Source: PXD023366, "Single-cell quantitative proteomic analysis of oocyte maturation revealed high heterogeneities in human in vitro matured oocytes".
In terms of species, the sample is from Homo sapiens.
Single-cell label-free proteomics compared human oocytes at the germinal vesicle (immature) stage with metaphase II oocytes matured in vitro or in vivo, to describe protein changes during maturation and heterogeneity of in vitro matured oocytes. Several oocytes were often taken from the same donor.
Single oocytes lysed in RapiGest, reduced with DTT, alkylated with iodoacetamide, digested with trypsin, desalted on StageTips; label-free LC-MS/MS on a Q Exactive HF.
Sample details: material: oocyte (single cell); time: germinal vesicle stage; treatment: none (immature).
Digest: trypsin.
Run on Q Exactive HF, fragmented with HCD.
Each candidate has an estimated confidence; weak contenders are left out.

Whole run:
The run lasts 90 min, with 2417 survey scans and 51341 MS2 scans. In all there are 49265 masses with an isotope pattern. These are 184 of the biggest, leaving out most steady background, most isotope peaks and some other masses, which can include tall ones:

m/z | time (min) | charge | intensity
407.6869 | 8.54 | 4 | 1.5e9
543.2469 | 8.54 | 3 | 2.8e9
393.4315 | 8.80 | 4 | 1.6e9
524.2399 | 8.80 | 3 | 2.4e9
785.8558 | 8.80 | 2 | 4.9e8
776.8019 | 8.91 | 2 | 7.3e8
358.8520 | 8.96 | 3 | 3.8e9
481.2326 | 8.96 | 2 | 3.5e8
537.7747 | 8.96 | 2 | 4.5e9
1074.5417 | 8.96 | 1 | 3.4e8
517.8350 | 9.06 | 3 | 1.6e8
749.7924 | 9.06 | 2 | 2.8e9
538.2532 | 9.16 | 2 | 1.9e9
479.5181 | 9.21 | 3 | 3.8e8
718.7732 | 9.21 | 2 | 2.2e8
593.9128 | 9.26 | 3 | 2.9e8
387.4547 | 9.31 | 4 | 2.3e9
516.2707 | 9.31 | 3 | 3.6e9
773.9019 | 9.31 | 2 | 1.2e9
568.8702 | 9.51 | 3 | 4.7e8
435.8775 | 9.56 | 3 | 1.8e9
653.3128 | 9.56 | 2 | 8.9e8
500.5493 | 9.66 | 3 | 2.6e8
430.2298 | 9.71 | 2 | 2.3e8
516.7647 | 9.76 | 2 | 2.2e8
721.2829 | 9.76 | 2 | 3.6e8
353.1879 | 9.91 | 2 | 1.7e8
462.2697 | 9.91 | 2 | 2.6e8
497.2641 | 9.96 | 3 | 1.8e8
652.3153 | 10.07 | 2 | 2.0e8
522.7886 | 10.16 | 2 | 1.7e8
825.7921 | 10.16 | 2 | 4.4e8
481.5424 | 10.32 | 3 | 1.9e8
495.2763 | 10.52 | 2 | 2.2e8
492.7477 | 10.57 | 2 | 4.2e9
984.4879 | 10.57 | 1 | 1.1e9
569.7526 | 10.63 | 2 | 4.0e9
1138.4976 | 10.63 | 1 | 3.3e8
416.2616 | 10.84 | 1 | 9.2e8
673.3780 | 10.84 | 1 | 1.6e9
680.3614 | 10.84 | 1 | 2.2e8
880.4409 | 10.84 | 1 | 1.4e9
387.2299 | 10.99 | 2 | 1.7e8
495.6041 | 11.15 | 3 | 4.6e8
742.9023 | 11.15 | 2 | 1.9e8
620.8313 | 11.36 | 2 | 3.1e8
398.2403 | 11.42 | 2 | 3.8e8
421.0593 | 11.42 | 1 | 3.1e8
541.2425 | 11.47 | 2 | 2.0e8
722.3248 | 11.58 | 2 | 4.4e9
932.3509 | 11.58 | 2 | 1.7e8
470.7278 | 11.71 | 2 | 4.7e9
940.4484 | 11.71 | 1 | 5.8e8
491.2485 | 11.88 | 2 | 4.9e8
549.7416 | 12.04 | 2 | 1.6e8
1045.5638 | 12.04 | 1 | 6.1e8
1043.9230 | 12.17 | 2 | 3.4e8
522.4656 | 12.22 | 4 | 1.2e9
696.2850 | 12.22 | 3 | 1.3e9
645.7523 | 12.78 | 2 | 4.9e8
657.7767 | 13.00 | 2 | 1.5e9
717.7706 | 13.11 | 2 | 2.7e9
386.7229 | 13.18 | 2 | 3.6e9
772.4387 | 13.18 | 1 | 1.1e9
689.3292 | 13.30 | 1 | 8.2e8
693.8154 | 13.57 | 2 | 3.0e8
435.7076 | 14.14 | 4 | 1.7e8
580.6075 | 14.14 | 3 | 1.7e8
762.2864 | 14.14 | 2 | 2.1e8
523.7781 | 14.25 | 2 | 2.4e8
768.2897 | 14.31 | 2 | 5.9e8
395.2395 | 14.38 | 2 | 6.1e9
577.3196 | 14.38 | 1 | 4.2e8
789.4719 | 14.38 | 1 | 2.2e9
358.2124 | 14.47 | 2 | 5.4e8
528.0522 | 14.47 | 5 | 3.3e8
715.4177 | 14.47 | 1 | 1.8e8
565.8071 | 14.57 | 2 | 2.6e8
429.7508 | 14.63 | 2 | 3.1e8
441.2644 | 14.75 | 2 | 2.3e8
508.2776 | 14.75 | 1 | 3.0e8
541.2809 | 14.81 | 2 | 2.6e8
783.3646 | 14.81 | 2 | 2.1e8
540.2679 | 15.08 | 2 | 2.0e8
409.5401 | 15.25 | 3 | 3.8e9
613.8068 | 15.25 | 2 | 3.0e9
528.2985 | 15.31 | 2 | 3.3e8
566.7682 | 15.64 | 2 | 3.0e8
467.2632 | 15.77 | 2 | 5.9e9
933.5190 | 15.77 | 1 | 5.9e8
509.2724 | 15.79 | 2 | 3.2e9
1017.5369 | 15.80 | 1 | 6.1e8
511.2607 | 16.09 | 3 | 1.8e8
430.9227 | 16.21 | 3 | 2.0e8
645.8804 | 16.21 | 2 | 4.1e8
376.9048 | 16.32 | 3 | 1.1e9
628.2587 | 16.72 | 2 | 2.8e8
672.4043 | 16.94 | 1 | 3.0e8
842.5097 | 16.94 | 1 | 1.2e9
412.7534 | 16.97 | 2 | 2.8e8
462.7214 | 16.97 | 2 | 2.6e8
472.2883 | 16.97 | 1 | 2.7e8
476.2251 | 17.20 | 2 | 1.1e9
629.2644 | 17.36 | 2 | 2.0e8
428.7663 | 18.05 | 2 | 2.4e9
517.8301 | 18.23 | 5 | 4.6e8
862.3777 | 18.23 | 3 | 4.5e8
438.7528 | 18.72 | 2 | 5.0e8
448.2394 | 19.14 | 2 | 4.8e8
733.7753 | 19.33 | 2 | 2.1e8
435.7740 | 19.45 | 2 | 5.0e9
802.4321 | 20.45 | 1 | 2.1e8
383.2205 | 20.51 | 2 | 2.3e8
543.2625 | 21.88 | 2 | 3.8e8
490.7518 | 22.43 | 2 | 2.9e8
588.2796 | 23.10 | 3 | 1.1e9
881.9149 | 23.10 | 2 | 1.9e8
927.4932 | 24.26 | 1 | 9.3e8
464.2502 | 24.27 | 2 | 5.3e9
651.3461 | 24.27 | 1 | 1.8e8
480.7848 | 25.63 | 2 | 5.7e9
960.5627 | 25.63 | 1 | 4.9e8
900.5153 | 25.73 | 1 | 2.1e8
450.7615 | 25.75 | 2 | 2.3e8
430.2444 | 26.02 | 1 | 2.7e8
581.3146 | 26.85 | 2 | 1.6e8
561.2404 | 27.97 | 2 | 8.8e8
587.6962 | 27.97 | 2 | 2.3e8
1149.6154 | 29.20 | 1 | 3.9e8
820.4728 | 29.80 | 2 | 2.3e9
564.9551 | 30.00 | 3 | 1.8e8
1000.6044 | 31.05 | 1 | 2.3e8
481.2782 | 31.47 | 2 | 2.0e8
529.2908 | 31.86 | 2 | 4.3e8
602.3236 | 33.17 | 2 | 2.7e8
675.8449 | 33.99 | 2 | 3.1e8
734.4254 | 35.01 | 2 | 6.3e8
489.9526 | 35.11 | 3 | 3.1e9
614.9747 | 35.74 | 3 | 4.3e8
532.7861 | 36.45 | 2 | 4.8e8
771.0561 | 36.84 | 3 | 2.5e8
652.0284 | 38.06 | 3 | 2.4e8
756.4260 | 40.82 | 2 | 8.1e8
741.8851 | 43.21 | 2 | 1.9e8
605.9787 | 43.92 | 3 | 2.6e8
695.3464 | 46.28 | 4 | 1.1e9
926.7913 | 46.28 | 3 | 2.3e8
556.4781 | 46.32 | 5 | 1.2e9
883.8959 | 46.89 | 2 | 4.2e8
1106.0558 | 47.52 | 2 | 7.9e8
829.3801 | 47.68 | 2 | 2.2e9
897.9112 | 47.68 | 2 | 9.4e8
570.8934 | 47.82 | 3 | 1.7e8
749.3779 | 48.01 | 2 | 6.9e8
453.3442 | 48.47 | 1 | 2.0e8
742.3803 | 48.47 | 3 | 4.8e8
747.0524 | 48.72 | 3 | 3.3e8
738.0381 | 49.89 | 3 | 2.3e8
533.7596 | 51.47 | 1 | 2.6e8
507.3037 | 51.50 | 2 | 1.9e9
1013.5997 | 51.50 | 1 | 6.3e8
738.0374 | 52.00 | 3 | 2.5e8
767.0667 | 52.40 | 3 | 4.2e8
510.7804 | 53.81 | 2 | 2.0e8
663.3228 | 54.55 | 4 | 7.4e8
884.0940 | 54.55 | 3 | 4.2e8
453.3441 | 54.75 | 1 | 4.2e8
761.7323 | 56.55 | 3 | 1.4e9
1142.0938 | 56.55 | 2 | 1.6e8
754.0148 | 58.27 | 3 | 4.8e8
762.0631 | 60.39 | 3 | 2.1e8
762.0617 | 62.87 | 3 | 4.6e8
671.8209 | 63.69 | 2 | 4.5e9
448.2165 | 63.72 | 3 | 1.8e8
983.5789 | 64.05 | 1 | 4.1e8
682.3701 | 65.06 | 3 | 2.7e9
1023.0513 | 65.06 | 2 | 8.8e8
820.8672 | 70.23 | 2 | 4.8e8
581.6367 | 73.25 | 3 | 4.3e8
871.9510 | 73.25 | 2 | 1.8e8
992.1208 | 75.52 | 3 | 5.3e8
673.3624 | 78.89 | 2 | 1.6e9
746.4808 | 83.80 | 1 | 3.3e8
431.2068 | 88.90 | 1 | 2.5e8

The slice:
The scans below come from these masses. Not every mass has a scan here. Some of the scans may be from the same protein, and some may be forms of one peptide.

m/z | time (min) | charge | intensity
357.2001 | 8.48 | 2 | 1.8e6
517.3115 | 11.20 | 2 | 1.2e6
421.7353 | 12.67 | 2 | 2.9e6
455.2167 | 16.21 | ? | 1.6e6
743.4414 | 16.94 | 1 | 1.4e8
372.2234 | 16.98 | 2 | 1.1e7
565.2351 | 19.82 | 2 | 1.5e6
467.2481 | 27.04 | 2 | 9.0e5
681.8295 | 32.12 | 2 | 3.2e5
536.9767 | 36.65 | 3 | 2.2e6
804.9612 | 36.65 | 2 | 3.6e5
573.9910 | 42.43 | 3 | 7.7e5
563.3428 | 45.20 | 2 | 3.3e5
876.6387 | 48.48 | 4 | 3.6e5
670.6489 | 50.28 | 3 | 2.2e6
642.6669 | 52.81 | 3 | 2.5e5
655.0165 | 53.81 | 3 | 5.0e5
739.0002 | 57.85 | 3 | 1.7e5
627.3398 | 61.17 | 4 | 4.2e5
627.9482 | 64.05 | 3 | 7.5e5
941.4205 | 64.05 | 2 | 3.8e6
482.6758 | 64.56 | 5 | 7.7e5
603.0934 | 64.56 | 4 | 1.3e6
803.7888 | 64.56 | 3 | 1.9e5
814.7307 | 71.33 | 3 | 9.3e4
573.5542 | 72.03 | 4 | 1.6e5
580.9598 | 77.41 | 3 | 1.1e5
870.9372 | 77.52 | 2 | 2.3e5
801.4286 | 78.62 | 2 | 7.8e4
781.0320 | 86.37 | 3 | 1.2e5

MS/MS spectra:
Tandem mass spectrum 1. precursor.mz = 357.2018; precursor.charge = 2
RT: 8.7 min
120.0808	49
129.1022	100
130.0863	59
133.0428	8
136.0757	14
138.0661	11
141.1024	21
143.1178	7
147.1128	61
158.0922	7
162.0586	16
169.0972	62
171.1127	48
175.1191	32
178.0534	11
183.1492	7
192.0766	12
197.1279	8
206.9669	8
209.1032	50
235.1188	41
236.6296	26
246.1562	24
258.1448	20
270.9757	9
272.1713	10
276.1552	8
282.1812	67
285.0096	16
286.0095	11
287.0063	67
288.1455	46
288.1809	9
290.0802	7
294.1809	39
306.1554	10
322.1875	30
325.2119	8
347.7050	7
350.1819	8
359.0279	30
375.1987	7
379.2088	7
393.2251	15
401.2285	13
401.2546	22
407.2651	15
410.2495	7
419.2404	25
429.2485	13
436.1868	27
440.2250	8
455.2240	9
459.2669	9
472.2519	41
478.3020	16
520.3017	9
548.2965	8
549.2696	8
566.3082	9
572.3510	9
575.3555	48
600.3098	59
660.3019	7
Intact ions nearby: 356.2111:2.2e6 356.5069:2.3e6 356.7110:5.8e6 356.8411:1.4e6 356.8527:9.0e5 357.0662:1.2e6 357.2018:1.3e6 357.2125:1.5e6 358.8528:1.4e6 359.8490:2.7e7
ID: LGAPEAR (confidence 99%)
Fragment annotation: y1 175.1191; y2 246.1562; y3 375.1987; y4 472.2519; y4²⁺ 236.6296; y6 600.3098; b2 171.1127; y1-NH3 158.0922; y4-NH3 455.2240; a2 143.1178

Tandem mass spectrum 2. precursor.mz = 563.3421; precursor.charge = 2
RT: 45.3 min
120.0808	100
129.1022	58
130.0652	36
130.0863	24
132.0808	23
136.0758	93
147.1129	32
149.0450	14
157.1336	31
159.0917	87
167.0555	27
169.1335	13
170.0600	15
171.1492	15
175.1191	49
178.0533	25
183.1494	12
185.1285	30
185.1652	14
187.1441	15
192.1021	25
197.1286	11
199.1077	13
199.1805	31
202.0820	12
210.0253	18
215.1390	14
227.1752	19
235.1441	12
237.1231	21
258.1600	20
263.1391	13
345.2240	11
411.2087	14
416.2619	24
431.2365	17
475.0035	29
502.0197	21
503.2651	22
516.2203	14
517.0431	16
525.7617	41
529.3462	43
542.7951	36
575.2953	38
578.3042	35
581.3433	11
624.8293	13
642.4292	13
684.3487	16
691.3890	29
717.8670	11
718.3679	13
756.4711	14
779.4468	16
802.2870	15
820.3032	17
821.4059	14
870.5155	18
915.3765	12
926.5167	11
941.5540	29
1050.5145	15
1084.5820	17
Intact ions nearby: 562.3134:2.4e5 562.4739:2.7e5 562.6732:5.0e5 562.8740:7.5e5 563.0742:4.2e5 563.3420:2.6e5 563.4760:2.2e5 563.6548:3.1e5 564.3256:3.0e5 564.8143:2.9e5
ID: LAANNLLAGLR (confidence 99%)
Fragment annotation: y1 175.1191; y3 345.2240; y4 416.2619; y5 529.3462; y6 642.4292; y7 756.4711; y8 870.5155; y9 941.5540; b2 185.1285; a2 157.1336

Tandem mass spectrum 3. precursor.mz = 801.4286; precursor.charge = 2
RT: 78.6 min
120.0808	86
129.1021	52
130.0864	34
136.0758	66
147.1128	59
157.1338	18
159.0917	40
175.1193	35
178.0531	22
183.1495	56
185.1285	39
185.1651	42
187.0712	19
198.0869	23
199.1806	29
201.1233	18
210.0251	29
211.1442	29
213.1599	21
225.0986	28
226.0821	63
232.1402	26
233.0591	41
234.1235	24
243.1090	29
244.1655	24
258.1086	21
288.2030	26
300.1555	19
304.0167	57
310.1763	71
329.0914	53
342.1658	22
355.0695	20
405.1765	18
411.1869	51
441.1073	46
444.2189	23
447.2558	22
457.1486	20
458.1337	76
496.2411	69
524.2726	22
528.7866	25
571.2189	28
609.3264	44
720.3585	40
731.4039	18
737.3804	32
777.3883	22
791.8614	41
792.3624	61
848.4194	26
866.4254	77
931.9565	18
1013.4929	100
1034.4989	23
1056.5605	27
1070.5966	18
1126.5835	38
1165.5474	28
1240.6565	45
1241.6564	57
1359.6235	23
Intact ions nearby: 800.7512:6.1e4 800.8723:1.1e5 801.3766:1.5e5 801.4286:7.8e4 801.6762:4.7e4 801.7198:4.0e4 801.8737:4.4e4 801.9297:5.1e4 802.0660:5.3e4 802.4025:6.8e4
ID: LLPIMWQLYPDGR (confidence 90%)
Fragment annotation: y1 175.1193; y2 232.1402; y4 444.2189; y6 720.3585; y7 848.4194; y8 1034.4989; y9 1165.5474; a2 199.1806; Y immonium 136.0758; W immonium 159.0917

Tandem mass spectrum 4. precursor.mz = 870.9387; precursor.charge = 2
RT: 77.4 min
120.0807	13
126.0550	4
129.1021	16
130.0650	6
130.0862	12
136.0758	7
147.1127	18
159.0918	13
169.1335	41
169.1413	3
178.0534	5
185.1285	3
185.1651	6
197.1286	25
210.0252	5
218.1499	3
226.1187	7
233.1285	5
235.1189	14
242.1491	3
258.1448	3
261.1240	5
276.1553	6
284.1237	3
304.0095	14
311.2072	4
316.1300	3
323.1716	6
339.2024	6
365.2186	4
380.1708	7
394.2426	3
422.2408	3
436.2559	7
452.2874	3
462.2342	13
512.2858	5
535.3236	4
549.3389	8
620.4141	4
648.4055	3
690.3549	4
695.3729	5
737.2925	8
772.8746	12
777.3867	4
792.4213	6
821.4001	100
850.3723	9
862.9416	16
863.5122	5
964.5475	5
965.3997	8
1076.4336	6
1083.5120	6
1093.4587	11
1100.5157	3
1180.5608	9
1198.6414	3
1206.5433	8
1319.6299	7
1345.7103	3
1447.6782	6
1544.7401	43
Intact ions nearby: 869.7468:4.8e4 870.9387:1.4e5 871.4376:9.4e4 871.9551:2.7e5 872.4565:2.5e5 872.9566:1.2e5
ID: VPPGALIQDICGDWEK (confidence 99%)
Fragment annotation: y1 147.1127; y2 276.1553; y3 462.2342; y6 737.2925; y7 850.3723; y8 965.3997; y9 1093.4587; y10 1206.5433; y11 1319.6299; y13 1447.6782; y14 1544.7401; y14²⁺ 772.8746; y15²⁺ 821.4001; b2 197.1286; b5 422.2408; b6 535.3236; b7 648.4055; y1-H2O 129.1021; y1-NH3 130.0862; y2-H2O 258.1448; y9-NH3 1076.4336; a2 169.1335; a5 394.2426; a7 620.4141; int. AL 185.1285; int. PGA 226.1187; int. IQ 242.1491; int. WE 316.1300; int. PPGA 323.1716; int. PGAL 339.2024; int. PPGAL 436.2559; int. PGALI 452.2874; int. PPGALI 549.3389; W immonium 159.0918

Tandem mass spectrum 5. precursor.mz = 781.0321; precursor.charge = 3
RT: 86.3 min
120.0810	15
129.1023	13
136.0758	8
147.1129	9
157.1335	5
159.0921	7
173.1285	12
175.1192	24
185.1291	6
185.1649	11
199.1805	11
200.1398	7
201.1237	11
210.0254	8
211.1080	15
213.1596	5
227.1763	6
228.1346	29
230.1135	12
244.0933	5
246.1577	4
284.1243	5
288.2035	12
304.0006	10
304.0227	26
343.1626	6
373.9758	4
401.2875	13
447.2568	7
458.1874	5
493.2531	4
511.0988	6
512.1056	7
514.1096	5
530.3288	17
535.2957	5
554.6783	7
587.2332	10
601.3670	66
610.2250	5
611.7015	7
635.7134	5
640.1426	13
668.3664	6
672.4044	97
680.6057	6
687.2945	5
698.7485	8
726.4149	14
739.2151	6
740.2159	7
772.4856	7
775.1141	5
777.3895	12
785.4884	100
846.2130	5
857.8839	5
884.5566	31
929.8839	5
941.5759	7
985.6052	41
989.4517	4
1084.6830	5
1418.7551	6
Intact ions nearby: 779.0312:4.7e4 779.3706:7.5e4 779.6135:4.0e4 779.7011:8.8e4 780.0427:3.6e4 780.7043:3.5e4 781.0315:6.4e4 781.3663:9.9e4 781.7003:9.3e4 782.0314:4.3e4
ID: VQDDEVGDGTTSVTVLAAELLR with an iron(III) ion in place of three protons (+52.911 Da) (unlocalised) (confidence 90%)
Fragment annotation: y1 175.1192; y2 288.2035; y3 401.2875; y4 530.3288; y5 601.3670; y6 672.4044; y7 785.4884; y8 884.5566; y9 985.6052; y10 1084.6830; b2 228.1346; b3 343.1626; b4 511.0988; b5 640.1426; b6 739.2151; b2-NH3 211.1080; a2 200.1398; int. LA-CO 157.1335; int. VT-CO 173.1285; int. LA 185.1291; int. VL-CO 185.1649; int. LL-CO 199.1805; int. VT 201.1237; int. VL 213.1596; int. LL 227.1763; int. QD 244.0933

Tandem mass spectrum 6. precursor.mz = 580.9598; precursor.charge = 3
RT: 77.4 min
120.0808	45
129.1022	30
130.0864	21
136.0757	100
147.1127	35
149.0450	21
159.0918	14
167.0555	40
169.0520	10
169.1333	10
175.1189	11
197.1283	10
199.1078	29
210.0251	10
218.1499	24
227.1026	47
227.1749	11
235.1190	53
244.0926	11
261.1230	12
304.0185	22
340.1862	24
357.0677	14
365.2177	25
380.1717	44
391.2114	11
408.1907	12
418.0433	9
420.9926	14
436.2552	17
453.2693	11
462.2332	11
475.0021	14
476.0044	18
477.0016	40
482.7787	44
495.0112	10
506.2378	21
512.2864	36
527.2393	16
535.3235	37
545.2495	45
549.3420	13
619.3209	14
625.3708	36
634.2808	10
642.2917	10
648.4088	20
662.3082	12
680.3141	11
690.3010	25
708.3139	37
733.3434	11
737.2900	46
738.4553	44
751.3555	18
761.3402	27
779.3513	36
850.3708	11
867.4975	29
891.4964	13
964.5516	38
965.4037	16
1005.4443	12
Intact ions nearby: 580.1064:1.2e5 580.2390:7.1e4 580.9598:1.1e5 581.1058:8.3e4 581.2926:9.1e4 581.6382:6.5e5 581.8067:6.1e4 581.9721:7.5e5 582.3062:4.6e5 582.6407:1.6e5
Same neutral mass as scan 4, at another charge and at about the same time. Shared peaks include that scan's b2, b6, b7, y1, y3, y6, y7 and y8.
ID: VPPGALIQDICGDWEK (confidence 99%)
Fragment annotation: y1 147.1127; y3 462.2332; y5 634.2808; y6 737.2900; y7 850.3708; y8 965.4037; b2 197.1283; b6 535.3235; b7 648.4088; b9 891.4964; y1-H2O 129.1022; y1-NH3 130.0864; a2 169.1333; W immonium 159.0918

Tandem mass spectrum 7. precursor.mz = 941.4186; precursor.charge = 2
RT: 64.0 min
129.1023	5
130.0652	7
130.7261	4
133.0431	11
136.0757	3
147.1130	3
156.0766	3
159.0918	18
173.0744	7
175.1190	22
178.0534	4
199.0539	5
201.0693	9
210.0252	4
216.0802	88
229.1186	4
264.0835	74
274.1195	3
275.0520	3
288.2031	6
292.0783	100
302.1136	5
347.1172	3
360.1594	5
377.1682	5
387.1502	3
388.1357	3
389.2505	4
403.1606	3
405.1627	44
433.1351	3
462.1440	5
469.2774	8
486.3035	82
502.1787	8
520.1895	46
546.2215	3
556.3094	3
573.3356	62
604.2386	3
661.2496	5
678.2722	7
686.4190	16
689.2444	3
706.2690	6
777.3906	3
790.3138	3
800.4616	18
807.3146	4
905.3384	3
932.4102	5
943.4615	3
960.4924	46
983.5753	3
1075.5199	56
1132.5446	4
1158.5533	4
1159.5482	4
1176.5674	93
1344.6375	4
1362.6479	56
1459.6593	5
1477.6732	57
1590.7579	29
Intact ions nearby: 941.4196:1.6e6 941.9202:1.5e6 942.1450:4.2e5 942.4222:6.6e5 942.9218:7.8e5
ID: C(+57.02)MLDWTDC(+57.02)NLSPTLR (confidence 99%)
Fragment annotation: y1 175.1190; y2 288.2031; y3 389.2505; y4 486.3035; y5 573.3356; y6 686.4190; y7 800.4616; y8 960.4924; y9 1075.5199; y10 1176.5674; y11 1362.6479; y12 1477.6732; y13 1590.7579; b2 292.0783; b3 405.1627; b4 520.1895; b5 706.2690; b6 807.3146; y4-NH3 469.2774; y5-NH3 556.3094; y8-NH3 943.4615; y10-H2O 1158.5533; y10-NH3 1159.5482; y11-H2O 1344.6375; y12-H2O 1459.6593; b3-H2O 387.1502; b4-H2O 502.1787; a1 133.0431; a2 264.0835; a3 377.1682; a5 678.2722; prec-H2O²⁺ 932.4102; int. LD 229.1186; int. DW-CO 274.1195; int. DW 302.1136; int. MLD 360.1594; int. DWT 403.1606; W immonium 159.0918

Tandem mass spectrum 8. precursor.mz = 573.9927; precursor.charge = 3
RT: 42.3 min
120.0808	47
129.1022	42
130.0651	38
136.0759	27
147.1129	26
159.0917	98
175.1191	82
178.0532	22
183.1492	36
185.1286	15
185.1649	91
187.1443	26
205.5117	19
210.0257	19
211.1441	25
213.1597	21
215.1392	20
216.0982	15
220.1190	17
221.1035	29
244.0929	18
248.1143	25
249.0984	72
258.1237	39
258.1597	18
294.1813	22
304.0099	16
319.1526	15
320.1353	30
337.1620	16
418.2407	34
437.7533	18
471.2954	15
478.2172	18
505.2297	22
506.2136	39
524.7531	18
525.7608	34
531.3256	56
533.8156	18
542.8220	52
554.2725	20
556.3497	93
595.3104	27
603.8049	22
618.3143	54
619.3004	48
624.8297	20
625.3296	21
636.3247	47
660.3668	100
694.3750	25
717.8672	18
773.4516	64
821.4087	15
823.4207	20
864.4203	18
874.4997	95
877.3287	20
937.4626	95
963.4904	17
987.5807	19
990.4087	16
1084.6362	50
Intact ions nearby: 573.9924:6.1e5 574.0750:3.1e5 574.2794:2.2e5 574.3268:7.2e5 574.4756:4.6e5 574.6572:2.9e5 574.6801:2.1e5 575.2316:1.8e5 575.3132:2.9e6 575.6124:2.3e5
ID: QHAWLPLTIEIKDR (confidence 99%)
Fragment annotation: y1 175.1191; y3 418.2407; y4 531.3256; y5 660.3668; y6 773.4516; y7 874.4997; y7²⁺ 437.7533; y8 987.5807; y9 1084.6362; y9²⁺ 542.8220; b3 337.1620; b5 636.3247; y9-H2O²⁺ 533.8156; b2-H2O 248.1143; b2-NH3 249.0984; b3-H2O 319.1526; b3-NH3 320.1353; b4-H2O 505.2297; b4-NH3 506.2136; b5-H2O 618.3143; b5-NH3 619.3004; int. LP-CO 183.1492; int. LT-CO 187.1443; int. LP 211.1441; int. LT 215.1392; int. AW 258.1237; W immonium 159.0917

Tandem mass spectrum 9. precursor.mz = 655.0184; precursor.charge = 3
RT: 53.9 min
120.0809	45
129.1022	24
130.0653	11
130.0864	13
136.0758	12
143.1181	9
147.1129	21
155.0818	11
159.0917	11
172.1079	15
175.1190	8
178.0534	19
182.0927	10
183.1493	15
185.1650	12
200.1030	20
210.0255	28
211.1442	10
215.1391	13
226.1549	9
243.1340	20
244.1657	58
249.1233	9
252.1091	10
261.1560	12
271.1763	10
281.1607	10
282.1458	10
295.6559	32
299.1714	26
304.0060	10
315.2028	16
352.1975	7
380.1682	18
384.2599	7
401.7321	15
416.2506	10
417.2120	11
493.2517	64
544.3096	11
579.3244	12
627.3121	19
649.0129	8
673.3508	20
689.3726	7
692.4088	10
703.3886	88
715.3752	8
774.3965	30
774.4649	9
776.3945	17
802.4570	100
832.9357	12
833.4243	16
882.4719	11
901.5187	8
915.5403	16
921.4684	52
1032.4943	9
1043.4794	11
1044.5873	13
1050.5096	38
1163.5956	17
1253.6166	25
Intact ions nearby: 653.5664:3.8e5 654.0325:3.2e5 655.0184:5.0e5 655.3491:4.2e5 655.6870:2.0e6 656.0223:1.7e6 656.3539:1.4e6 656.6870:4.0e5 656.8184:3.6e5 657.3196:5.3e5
ID: FLQSQVVIEESILQSDK (confidence 95%)
Fragment annotation: y1 147.1129; y5²⁺ 295.6559; y6²⁺ 352.1975; b2 261.1560; b6 703.3886; b7 802.4570; b8 915.5403; b9 1044.5873; y1-H2O 129.1022; y1-NH3 130.0864; prec-H2O³⁺ 649.0129; F immonium 120.0809

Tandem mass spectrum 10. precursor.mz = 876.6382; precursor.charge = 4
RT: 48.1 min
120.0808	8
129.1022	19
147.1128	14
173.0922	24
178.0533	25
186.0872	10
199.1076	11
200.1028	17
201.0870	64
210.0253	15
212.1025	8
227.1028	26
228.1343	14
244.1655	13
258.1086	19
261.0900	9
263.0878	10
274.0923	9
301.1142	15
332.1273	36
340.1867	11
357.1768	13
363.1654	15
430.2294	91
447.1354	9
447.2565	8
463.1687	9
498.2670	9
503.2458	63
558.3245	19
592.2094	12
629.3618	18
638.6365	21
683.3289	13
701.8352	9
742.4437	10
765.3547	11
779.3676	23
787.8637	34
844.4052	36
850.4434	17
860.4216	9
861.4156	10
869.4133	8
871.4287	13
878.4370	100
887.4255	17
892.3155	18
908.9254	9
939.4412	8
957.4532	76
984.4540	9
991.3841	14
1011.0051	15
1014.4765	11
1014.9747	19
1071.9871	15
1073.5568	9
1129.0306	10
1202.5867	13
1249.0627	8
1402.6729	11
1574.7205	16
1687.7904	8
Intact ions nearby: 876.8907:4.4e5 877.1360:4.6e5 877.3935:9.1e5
ID: AEMMEDGQVQEIDNPELGDAEEDSELAKPGEK (confidence 99%)
Fragment annotation: y1 147.1128; y4 430.2294; y5 558.3245; y6 629.3618; y7 742.4437; y10 1073.5568; y11 1202.5867; y13 1402.6729; y13²⁺ 701.8352; y15 1574.7205; y15²⁺ 787.8637; y16 1687.7904; y16²⁺ 844.4052; y17²⁺ 908.9254; y18²⁺ 957.4532; y18³⁺ 638.6365; y19²⁺ 1014.4765; y20²⁺ 1071.9871; b2 201.0870; b3 332.1273; b4 463.1687; b5 592.2094; b8 892.3155; b9 991.3841; y1-H2O 129.1022; a2 173.0922; int. GQ 186.0872; int. PE-CO 199.1076; int. NP 212.1025; int. PE 227.1028; int. QV 228.1343; int. QE 258.1086; int. EM 261.0900; int. MM 263.0878; int. DGQ 301.1142; int. PEL 340.1867; int. VQE 357.1768; y19²⁺ iso1 1014.9747

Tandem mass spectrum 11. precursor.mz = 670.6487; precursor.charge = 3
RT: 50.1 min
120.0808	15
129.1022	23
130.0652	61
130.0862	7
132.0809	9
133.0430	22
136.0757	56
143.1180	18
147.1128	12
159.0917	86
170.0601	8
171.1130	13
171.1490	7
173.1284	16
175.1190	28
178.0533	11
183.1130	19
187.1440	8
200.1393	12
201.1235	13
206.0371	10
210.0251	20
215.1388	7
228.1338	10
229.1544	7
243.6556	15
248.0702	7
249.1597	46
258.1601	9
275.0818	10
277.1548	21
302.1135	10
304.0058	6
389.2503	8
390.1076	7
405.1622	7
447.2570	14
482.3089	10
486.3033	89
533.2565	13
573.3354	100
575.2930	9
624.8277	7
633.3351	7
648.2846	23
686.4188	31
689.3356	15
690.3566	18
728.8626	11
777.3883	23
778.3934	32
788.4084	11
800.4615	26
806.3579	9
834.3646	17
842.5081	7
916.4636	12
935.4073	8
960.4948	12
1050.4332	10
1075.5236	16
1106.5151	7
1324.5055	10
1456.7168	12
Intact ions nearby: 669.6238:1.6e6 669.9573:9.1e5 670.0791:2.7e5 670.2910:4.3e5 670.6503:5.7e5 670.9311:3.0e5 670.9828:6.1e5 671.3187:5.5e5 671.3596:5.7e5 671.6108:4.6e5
Compared with scan 7, the neutral mass is about 128.10 Da heavier. The peaks in common include scan 7's y1, y3, y4, y5, y6, y7, y8 and y9. Moved by the same mass: that scan's b3 to 533.2565 (b4 here), b4 to 648.2846 (b5 here), b5 to 834.3646 (b6 here), b6 to 935.4073 (b7 here).
ID: KC(+57.02)MLDWTDC(+57.02)NLSPTLR (confidence 99%)
Fragment annotation: y1 175.1190; y3 389.2503; y4 486.3033; y4²⁺ 243.6556; y5 573.3354; y6 686.4188; y7 800.4615; y8 960.4948; y9 1075.5236; b4 533.2565; b5 648.2846; b6 834.3646; b7 935.4073; b8 1050.4332; b10 1324.5055; int. LS-CO 173.1284; int. LS-H2O 183.1130; int. TL-CO 187.1440; int. NL-CO 200.1393; int. LS 201.1235; int. TL 215.1388; int. NL 228.1338; int. C(+57.02)N 275.0818; int. DW 302.1135; int. DC(+57.02)N 390.1076; int. C(+57.02)ML 405.1622; C(cam) immonium 133.0430; W immonium 159.0917

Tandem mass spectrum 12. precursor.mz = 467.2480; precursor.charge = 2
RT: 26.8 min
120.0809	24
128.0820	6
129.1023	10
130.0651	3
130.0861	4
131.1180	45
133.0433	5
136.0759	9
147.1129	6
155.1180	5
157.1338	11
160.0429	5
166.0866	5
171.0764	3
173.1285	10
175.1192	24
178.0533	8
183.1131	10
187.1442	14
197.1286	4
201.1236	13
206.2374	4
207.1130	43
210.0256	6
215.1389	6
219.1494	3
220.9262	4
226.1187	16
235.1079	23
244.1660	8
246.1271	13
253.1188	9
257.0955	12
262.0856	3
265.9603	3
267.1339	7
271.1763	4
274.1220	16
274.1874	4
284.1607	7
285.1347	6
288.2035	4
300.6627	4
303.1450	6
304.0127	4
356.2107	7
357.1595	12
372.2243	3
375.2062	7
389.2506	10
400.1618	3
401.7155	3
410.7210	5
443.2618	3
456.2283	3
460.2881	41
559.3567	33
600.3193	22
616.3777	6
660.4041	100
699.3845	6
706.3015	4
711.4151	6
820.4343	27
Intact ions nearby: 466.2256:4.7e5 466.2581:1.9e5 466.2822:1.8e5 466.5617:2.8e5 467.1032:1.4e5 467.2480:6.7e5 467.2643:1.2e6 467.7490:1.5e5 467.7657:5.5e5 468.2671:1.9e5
ID: SFVPQMPK (confidence 99%)
Fragment annotation: y1 147.1129; y2 244.1660; y3 375.2062; y5 600.3193; y5²⁺ 300.6627; y6 699.3845; b2 235.1079; y1-H2O 129.1023; y1-NH3 130.0861; a2 207.1130; F immonium 120.0809
Likely co-fragmented peptide: LC(+57.02)TVATLR (2+), giving y1 175.1192; b2 274.1220; y2 288.2035; y3 389.2506; y4 460.2881; y5 559.3567; y6 660.4041; y7 820.4343

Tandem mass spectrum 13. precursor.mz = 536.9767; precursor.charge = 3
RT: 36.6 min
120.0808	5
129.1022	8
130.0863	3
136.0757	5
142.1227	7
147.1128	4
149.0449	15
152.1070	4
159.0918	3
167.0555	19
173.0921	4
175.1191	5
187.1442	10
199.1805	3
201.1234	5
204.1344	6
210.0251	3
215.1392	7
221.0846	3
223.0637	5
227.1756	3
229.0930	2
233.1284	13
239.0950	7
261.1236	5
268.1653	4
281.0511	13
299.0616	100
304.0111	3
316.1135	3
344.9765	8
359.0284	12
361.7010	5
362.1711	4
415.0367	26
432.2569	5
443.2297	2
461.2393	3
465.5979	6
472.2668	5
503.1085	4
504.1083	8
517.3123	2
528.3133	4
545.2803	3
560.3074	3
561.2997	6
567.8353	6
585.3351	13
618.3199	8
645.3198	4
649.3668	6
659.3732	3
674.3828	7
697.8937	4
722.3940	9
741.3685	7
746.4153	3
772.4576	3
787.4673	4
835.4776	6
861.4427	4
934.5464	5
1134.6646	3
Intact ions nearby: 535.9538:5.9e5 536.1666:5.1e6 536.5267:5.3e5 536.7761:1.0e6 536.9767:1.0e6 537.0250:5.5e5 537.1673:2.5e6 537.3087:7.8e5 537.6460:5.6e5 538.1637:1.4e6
ID: LTPYTVVLHGPAGVGK (confidence 99%)
Fragment annotation: y1 147.1128; y2 204.1344; y3²⁺ 152.1070; y6 528.3133; y7 585.3351; y8 722.3940; y8²⁺ 361.7010; y9 835.4776; y10 934.5464; y11²⁺ 517.3123; y12 1134.6646; y12²⁺ 567.8353; y13²⁺ 649.3668; y14²⁺ 697.8937; y14³⁺ 465.5979; b2 215.1392; y1-H2O 129.1022; y1-NH3 130.0863; a2 187.1442; int. TPY 362.1711; int. PYTV 461.2393; int. PYTVV 560.3074; Y immonium 136.0757
Likely co-fragmented peptide: ARPFPDGLAEDIDKGEVSAR (4+), giving y1 175.1191; y4 432.2569; b4 472.2668; y5 561.2997; y6 618.3199; b7 741.3685; y7 746.4153; y8 861.4427

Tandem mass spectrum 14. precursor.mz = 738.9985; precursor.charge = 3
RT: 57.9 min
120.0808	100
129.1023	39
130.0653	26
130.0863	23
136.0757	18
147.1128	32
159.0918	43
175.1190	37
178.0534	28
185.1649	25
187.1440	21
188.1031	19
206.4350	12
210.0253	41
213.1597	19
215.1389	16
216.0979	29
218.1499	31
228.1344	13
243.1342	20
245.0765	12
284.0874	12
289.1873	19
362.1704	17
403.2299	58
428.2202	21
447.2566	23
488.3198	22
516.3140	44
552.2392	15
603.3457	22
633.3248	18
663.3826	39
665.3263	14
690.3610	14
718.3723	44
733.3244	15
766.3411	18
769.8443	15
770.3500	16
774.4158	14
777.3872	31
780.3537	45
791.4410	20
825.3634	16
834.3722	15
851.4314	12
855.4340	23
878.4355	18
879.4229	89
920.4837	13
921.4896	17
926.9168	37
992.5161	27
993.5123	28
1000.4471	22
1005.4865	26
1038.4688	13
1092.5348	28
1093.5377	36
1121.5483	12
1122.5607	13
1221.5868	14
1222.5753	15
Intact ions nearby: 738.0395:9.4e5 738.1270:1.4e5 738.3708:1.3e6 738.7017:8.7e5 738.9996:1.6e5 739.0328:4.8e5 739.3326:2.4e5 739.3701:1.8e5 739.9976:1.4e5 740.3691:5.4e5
ID: NTFWQGDIDNFHDDVTLR with a sodium ion in place of a proton (+21.982 Da); the site is not settled (confidence 40%)
Fragment annotation: y1 175.1190; y4 488.3198; y5 603.3457; y6 718.3723; y7 855.4340; y7²⁺ 428.2202; y13²⁺ 769.8443; y15²⁺ 926.9168; y16²⁺ 1000.4471; b2 216.0979; y14-NH3²⁺ 825.3634; a2 188.1031; prec-NH3³⁺ 733.3244; F immonium 120.0808; W immonium 159.0918; y13²⁺ iso1 770.3500

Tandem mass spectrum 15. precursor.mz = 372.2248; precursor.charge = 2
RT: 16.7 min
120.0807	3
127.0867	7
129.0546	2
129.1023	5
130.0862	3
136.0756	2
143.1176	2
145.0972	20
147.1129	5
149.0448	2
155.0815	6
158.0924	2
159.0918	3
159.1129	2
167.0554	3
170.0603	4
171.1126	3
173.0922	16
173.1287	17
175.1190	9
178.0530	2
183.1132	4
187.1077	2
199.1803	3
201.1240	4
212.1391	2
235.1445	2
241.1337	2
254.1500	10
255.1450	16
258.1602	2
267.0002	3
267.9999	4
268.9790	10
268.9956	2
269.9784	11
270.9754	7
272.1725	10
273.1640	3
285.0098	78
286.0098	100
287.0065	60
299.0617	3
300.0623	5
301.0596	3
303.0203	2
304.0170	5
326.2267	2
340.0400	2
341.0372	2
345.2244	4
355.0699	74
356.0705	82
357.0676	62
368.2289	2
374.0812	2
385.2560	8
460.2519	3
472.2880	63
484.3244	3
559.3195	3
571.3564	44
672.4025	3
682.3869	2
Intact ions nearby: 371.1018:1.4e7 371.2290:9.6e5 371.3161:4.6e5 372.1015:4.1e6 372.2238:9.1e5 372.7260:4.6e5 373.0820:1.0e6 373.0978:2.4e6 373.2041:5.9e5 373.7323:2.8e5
ID: ATSVLPR (confidence 99%)
Fragment annotation: y1 175.1190; y2 272.1725; y3 385.2560; y4 484.3244; y5 571.3564; y6 672.4025; b2 173.0922; y1-NH3 158.0924; y2-NH3 255.1450; y3-NH3 368.2289; b2-H2O 155.0815; a2 145.0972

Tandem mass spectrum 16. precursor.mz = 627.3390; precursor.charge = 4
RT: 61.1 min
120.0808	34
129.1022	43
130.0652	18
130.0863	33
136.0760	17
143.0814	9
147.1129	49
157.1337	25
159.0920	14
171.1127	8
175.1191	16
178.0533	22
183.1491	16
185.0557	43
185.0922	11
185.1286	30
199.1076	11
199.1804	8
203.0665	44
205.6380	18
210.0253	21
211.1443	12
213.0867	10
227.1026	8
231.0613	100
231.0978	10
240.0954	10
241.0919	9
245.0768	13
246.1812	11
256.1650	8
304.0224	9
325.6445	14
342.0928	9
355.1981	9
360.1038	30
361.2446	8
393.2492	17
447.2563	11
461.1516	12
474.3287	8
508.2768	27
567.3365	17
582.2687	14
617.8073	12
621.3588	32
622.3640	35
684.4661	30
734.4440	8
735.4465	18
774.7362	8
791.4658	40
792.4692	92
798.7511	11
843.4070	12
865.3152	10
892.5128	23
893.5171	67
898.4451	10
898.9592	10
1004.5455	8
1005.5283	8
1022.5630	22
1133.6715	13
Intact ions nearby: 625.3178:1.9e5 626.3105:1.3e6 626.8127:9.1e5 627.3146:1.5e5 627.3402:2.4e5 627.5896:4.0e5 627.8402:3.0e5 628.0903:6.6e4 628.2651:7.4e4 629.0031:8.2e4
ID: IAAAGLDVTSPEPLPTNHPLLTLK + a potassium ion in place of a proton (+37.956 Da) (site open) (confidence 40%)
Fragment annotation: y1 147.1129; y3 361.2446; y4 474.3287; y6 684.4661; y10 1133.6715; y10²⁺ 567.3365; y18²⁺ 1005.5283; y22³⁺ 774.7362; b2 185.1286; b3 256.1650; y1-H2O 129.1022; y1-NH3 130.0863; a2 157.1337

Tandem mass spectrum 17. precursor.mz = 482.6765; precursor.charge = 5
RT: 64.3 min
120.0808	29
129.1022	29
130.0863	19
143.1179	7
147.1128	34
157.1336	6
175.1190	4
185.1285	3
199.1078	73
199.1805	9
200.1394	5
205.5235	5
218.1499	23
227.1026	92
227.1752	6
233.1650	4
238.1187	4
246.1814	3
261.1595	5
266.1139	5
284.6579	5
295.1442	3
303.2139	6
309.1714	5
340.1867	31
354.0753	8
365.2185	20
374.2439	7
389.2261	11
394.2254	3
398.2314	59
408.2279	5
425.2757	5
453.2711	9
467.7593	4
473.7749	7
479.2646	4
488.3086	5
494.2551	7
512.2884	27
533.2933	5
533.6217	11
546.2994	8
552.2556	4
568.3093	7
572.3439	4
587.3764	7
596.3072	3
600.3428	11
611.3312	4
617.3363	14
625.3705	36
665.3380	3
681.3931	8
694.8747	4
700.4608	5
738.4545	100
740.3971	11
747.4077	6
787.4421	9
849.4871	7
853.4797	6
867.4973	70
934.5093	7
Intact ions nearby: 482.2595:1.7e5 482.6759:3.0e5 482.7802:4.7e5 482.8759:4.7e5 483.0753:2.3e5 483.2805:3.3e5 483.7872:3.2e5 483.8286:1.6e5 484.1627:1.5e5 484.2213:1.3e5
ID: LKNPDLIQVGHFLFGLANEKR (confidence 90%)
Fragment annotation: y1 175.1190; y2 303.2139; y4 546.2994; y5 617.3363; y5²⁺ 309.1714; y7 787.4421; y7²⁺ 394.2254; y8 934.5093; y8²⁺ 467.7593; y12²⁺ 694.8747; b5 568.3093; b5²⁺ 284.6579; b6 681.3931; b7-NH3²⁺ 389.2261; prec-NH3⁵⁺ 479.2646; F immonium 120.0808

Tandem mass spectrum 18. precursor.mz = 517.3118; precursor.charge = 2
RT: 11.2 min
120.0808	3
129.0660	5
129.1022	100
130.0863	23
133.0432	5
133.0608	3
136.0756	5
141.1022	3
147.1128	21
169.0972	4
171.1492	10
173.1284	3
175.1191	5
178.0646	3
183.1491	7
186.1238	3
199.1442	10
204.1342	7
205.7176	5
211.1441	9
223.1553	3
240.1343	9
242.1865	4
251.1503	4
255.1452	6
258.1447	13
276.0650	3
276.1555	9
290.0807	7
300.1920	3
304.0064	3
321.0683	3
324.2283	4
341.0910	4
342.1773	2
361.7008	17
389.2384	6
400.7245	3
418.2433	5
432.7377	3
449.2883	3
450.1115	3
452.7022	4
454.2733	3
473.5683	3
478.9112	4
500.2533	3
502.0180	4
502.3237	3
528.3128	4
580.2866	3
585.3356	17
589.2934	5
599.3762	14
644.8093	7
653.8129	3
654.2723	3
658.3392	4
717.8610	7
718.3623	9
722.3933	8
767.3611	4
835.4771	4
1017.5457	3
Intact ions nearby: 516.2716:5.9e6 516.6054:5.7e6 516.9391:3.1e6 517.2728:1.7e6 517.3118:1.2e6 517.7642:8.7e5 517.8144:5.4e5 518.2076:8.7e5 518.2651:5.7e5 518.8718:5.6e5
Compared with scan 13, this peptide measures about 575.30 Da lighter. The peaks in common include scan 13's y1, y2, y6, y7, y8, y8²⁺ and y9.
ID: VVLHGPAGVGK (confidence 99%)
Fragment annotation: y1 147.1128; y2 204.1342; y6 528.3128; y7 585.3356; y8 722.3933; y8²⁺ 361.7008; y9 835.4771; y9²⁺ 418.2433; b2 199.1442; b4 449.2883; y1-H2O 129.1022; y1-NH3 130.0863; y2-H2O 186.1238; a2 171.1492

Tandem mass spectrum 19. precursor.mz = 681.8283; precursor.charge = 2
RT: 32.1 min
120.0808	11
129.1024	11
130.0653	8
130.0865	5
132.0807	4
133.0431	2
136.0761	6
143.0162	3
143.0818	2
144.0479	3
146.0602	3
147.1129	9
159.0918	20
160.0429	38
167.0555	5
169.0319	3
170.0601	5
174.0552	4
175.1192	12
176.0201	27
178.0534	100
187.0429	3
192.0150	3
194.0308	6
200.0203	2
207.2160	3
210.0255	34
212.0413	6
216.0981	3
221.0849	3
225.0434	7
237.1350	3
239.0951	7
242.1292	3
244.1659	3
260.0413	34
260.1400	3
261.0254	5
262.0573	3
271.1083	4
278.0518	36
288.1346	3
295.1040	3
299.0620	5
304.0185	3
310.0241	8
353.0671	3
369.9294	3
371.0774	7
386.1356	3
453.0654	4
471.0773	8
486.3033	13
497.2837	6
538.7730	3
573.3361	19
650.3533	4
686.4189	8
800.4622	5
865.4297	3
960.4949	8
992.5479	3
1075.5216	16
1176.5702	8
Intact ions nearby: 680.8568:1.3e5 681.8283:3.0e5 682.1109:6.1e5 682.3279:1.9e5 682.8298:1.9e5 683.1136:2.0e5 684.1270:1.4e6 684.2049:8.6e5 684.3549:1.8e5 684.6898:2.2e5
Against scan 7, this peptide measures about 519.18 Da lighter. Recurring here: scan 7's y1, y4, y5, y6, y7, y8, y9 and y10. Shifted by that mass: that scan's b6 to 288.1346 (b2 here).
ID: WTDC(+57.02)NLSPTLR (confidence 99%)
Fragment annotation: y1 175.1192; y4 486.3033; y5 573.3361; y6 686.4189; y7 800.4622; y8 960.4949; y9 1075.5216; y10 1176.5702; b2 288.1346; a2 260.1400; C(cam) immonium 133.0431; W immonium 159.0918

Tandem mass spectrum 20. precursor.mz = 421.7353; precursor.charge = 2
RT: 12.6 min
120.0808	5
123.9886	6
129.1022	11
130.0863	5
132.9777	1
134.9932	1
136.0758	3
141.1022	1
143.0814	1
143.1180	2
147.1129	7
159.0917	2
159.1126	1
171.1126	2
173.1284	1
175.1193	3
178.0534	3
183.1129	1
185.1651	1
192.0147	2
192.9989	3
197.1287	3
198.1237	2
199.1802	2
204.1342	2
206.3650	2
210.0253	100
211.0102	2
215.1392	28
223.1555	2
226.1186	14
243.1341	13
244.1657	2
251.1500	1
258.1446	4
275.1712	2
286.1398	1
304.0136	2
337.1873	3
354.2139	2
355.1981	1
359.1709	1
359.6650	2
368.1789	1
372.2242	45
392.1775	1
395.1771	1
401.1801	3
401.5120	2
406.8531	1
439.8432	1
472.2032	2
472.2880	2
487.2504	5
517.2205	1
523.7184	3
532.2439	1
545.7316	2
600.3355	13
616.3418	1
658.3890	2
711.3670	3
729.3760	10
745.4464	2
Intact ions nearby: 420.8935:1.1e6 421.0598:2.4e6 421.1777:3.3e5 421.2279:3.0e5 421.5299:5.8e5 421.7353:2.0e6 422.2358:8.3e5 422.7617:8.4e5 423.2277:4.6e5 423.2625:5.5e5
ID: ELDLPQK (confidence 55%); else LEDLPQK (confidence 25%)
Fragment annotation (top candidate): y1 147.1129; y2 275.1712; y3 372.2242; y5 600.3355; b2 243.1341; y1-H2O 129.1022; y1-NH3 130.0863; y2-NH3 258.1446; y3-H2O 354.2139; y3-NH3 355.1981; a2 215.1392

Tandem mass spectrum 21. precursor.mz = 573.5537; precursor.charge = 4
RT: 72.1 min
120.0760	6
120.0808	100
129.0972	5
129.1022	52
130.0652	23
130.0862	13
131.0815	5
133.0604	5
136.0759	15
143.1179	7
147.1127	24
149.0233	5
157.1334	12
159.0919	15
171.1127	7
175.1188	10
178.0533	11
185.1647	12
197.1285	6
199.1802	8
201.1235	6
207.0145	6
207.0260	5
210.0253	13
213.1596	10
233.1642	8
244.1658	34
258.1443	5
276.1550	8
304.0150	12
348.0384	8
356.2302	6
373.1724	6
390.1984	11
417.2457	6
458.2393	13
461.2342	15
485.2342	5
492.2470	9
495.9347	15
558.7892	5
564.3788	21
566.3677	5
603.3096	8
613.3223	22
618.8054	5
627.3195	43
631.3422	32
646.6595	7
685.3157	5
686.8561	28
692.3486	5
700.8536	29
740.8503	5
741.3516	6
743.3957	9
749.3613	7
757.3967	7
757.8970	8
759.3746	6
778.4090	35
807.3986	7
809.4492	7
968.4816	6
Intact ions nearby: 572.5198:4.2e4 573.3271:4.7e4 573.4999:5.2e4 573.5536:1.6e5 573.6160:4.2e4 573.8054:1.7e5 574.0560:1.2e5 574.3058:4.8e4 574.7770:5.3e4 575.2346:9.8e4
ID: LKNPDLIQVGHFLFGLANEK with a calcium ion in place of two protons (+37.947 Da); the site is not settled (confidence 90%)
Fragment annotation: y1 147.1127; y2 276.1550; y3 390.1984; y4 461.2342; y6 631.3422; y7 778.4090; y17²⁺ 968.4816; b3 356.2302; b10²⁺ 558.7892; b11²⁺ 627.3195; b12²⁺ 700.8536; b13²⁺ 757.3967; y1-H2O 129.1022; y1-NH3 130.0862; y2-H2O 258.1443; y3-NH3 373.1724; b11-NH3²⁺ 618.8054; int. GL-CO 143.1179; int. GL 171.1127; F immonium 120.0808; b13²⁺ iso1 757.8970

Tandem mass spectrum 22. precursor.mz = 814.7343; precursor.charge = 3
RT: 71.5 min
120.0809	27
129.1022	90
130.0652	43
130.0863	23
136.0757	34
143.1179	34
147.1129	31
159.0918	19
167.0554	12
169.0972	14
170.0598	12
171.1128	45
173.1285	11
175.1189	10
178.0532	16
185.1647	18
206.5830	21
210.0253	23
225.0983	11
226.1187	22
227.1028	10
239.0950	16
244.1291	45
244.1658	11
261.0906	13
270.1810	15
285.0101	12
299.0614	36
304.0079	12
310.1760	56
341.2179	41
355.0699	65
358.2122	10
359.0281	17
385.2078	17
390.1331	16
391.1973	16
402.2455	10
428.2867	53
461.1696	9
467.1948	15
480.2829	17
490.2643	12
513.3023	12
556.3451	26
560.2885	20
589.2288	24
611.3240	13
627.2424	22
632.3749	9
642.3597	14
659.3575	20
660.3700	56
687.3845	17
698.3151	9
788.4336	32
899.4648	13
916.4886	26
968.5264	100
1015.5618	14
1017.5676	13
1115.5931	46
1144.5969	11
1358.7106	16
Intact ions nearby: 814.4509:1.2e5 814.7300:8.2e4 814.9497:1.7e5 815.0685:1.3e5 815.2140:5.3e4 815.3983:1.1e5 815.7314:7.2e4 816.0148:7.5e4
ID: MEEAQPEMGPDVLVQTMGAPALK (confidence 99%)
Fragment annotation: y1 147.1129; y4 428.2867; y6 556.3451; y7 687.3845; y8 788.4336; y9 916.4886; y10 1015.5618; b2 261.0906; b3 390.1331; b4 461.1696; b5 589.2288; y1-H2O 129.1022; y1-NH3 130.0863; y9-NH3 899.4648
Likely co-fragmented peptide: GLVDKFPLFMAVYK (2+), giving b2 171.1128; b3 270.1810; y2 310.1760; b4 385.2078; y4 480.2829; b5 513.3023; y5 611.3240; b6 660.3700; y8 968.5264; y9 1115.5931; y11 1358.7106

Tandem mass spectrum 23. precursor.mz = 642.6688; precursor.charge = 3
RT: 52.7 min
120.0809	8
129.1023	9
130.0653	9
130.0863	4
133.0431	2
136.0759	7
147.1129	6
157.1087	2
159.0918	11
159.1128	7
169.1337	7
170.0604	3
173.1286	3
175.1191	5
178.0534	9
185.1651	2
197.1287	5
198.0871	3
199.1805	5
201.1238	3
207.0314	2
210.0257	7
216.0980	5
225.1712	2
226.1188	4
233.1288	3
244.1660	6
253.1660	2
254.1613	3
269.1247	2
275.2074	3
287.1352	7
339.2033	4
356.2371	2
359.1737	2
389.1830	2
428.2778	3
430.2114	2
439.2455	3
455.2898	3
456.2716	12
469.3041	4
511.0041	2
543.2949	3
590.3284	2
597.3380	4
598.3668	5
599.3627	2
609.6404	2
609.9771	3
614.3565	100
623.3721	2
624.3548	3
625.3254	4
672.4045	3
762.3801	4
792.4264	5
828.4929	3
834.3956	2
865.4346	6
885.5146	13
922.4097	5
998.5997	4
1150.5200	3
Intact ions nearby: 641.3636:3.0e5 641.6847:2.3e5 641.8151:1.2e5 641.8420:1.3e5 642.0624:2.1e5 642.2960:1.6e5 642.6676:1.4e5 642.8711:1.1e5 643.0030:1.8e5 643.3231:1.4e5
Compared with scan 4, the neutral mass is about 185.12 Da heavier. Recurring here: scan 4's b2 and y1. Shifted by that mass, divided by the ion's charge: scan 4's y6 to 922.4097 (y7 here), y8 to 1150.5200 (y9 here), y14²⁺ to 865.4346 (y15²⁺ here).
ID: VPPGALIQDIC(+57.02)GDWEKK (confidence 90%)
Fragment annotation: y1 147.1129; y2 275.2074; y4 590.3284; y6 762.3801; y7 922.4097; y9 1150.5200; y15²⁺ 865.4346; y16³⁺ 609.6404; b2 197.1287; y1-H2O 129.1023; y1-NH3 130.0863; a2 169.1337; C(cam) immonium 133.0431; W immonium 159.0918; y16³⁺ iso1 609.9771

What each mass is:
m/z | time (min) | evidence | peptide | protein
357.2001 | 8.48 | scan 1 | LGAPEAR | KIF13B
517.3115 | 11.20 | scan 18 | VVLHGPAGVGK | NLRP7
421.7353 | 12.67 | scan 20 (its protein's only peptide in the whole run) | ELDLPQK (uncertain) | ARC, if the peptide is right (rests on one peptide)
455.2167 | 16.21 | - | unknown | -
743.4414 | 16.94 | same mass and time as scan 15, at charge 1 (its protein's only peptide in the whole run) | ATSVLPR | SPATA7 (rests on one peptide)
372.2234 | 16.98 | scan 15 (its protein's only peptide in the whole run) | ATSVLPR | SPATA7 (rests on one peptide)
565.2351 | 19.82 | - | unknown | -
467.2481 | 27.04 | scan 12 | SFVPQMPK | KIF13B
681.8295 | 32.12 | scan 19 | WTDC(+57.02)NLSPTLR | NLRP7
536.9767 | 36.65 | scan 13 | LTPYTVVLHGPAGVGK | NLRP7
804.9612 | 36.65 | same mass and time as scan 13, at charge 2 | LTPYTVVLHGPAGVGK | NLRP7
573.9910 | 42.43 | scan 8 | QHAWLPLTIEIKDR | TCL1A
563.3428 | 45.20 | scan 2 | LAANNLLAGLR | GRHPR
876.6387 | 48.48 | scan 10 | AEMMEDGQVQEIDNPELGDAEEDSELAKPGEK | NLRP7
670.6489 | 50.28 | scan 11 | KC(+57.02)MLDWTDC(+57.02)NLSPTLR | NLRP7
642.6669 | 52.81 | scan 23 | VPPGALIQDIC(+57.02)GDWEKK | NLRP7
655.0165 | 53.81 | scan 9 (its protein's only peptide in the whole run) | FLQSQVVIEESILQSDK | GBP7 (rests on one peptide)
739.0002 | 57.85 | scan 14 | NTFWQGDIDNFHDDVTLR and a sodium ion in place of a proton (+21.982 Da), position not fixed by the fragments (only a guess) | NLRP7, if the peptide is right
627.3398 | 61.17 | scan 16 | IAAAGLDVTSPEPLPTNHPLLTLK, carrying a potassium ion in place of a proton (+37.956 Da) at an undetermined site (only a guess) | GRHPR, if the peptide is right
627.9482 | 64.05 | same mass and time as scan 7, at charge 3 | C(+57.02)MLDWTDC(+57.02)NLSPTLR | NLRP7
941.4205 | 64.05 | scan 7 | C(+57.02)MLDWTDC(+57.02)NLSPTLR | NLRP7
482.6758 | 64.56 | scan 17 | LKNPDLIQVGHFLFGLANEKR | NLRP7
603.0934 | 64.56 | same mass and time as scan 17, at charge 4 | LKNPDLIQVGHFLFGLANEKR | NLRP7
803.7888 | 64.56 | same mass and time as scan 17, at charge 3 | LKNPDLIQVGHFLFGLANEKR | NLRP7
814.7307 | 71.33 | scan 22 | MEEAQPEMGPDVLVQTMGAPALK | KIF13B
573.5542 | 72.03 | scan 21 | LKNPDLIQVGHFLFGLANEK with a calcium ion in place of two protons (+37.947 Da) (unlocalised) | NLRP7
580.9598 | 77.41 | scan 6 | VPPGALIQDICGDWEK | NLRP7
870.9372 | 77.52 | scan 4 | VPPGALIQDICGDWEK | NLRP7
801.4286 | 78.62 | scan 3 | LLPIMWQLYPDGR | TCL1A
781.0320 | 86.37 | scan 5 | VQDDEVGDGTTSVTVLAAELLR and an iron(III) ion in place of three protons (+52.911 Da), position not fixed by the fragments | CCT2

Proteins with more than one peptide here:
- Scans 1, 12 and 22: 3 peptides of Kinesin-like protein KIF13B (KIF13B, Q9NQT8). These scans cover residues 1456-1463, 1505-1527 and 1783-1789 of its 1826 residues.
- Scans 3 and 8: 2 peptides of T-cell leukemia/lymphoma protein 1A (TCL1A, P56279). These scans cover residues 31-44 and 71-83 of its 114 residues.
- Scans 4, 6, 7, 10, 11, 13, 17, 18, 19, 21 and 23: 10 peptides of NACHT, LRR and PYD domains-containing protein 7 (NLRP7, Q8WX94). These scans cover residues 89-120, 169-184, 190-205, 260-276 and 510-530 of its 980 residues. Scan 14 may belong here too.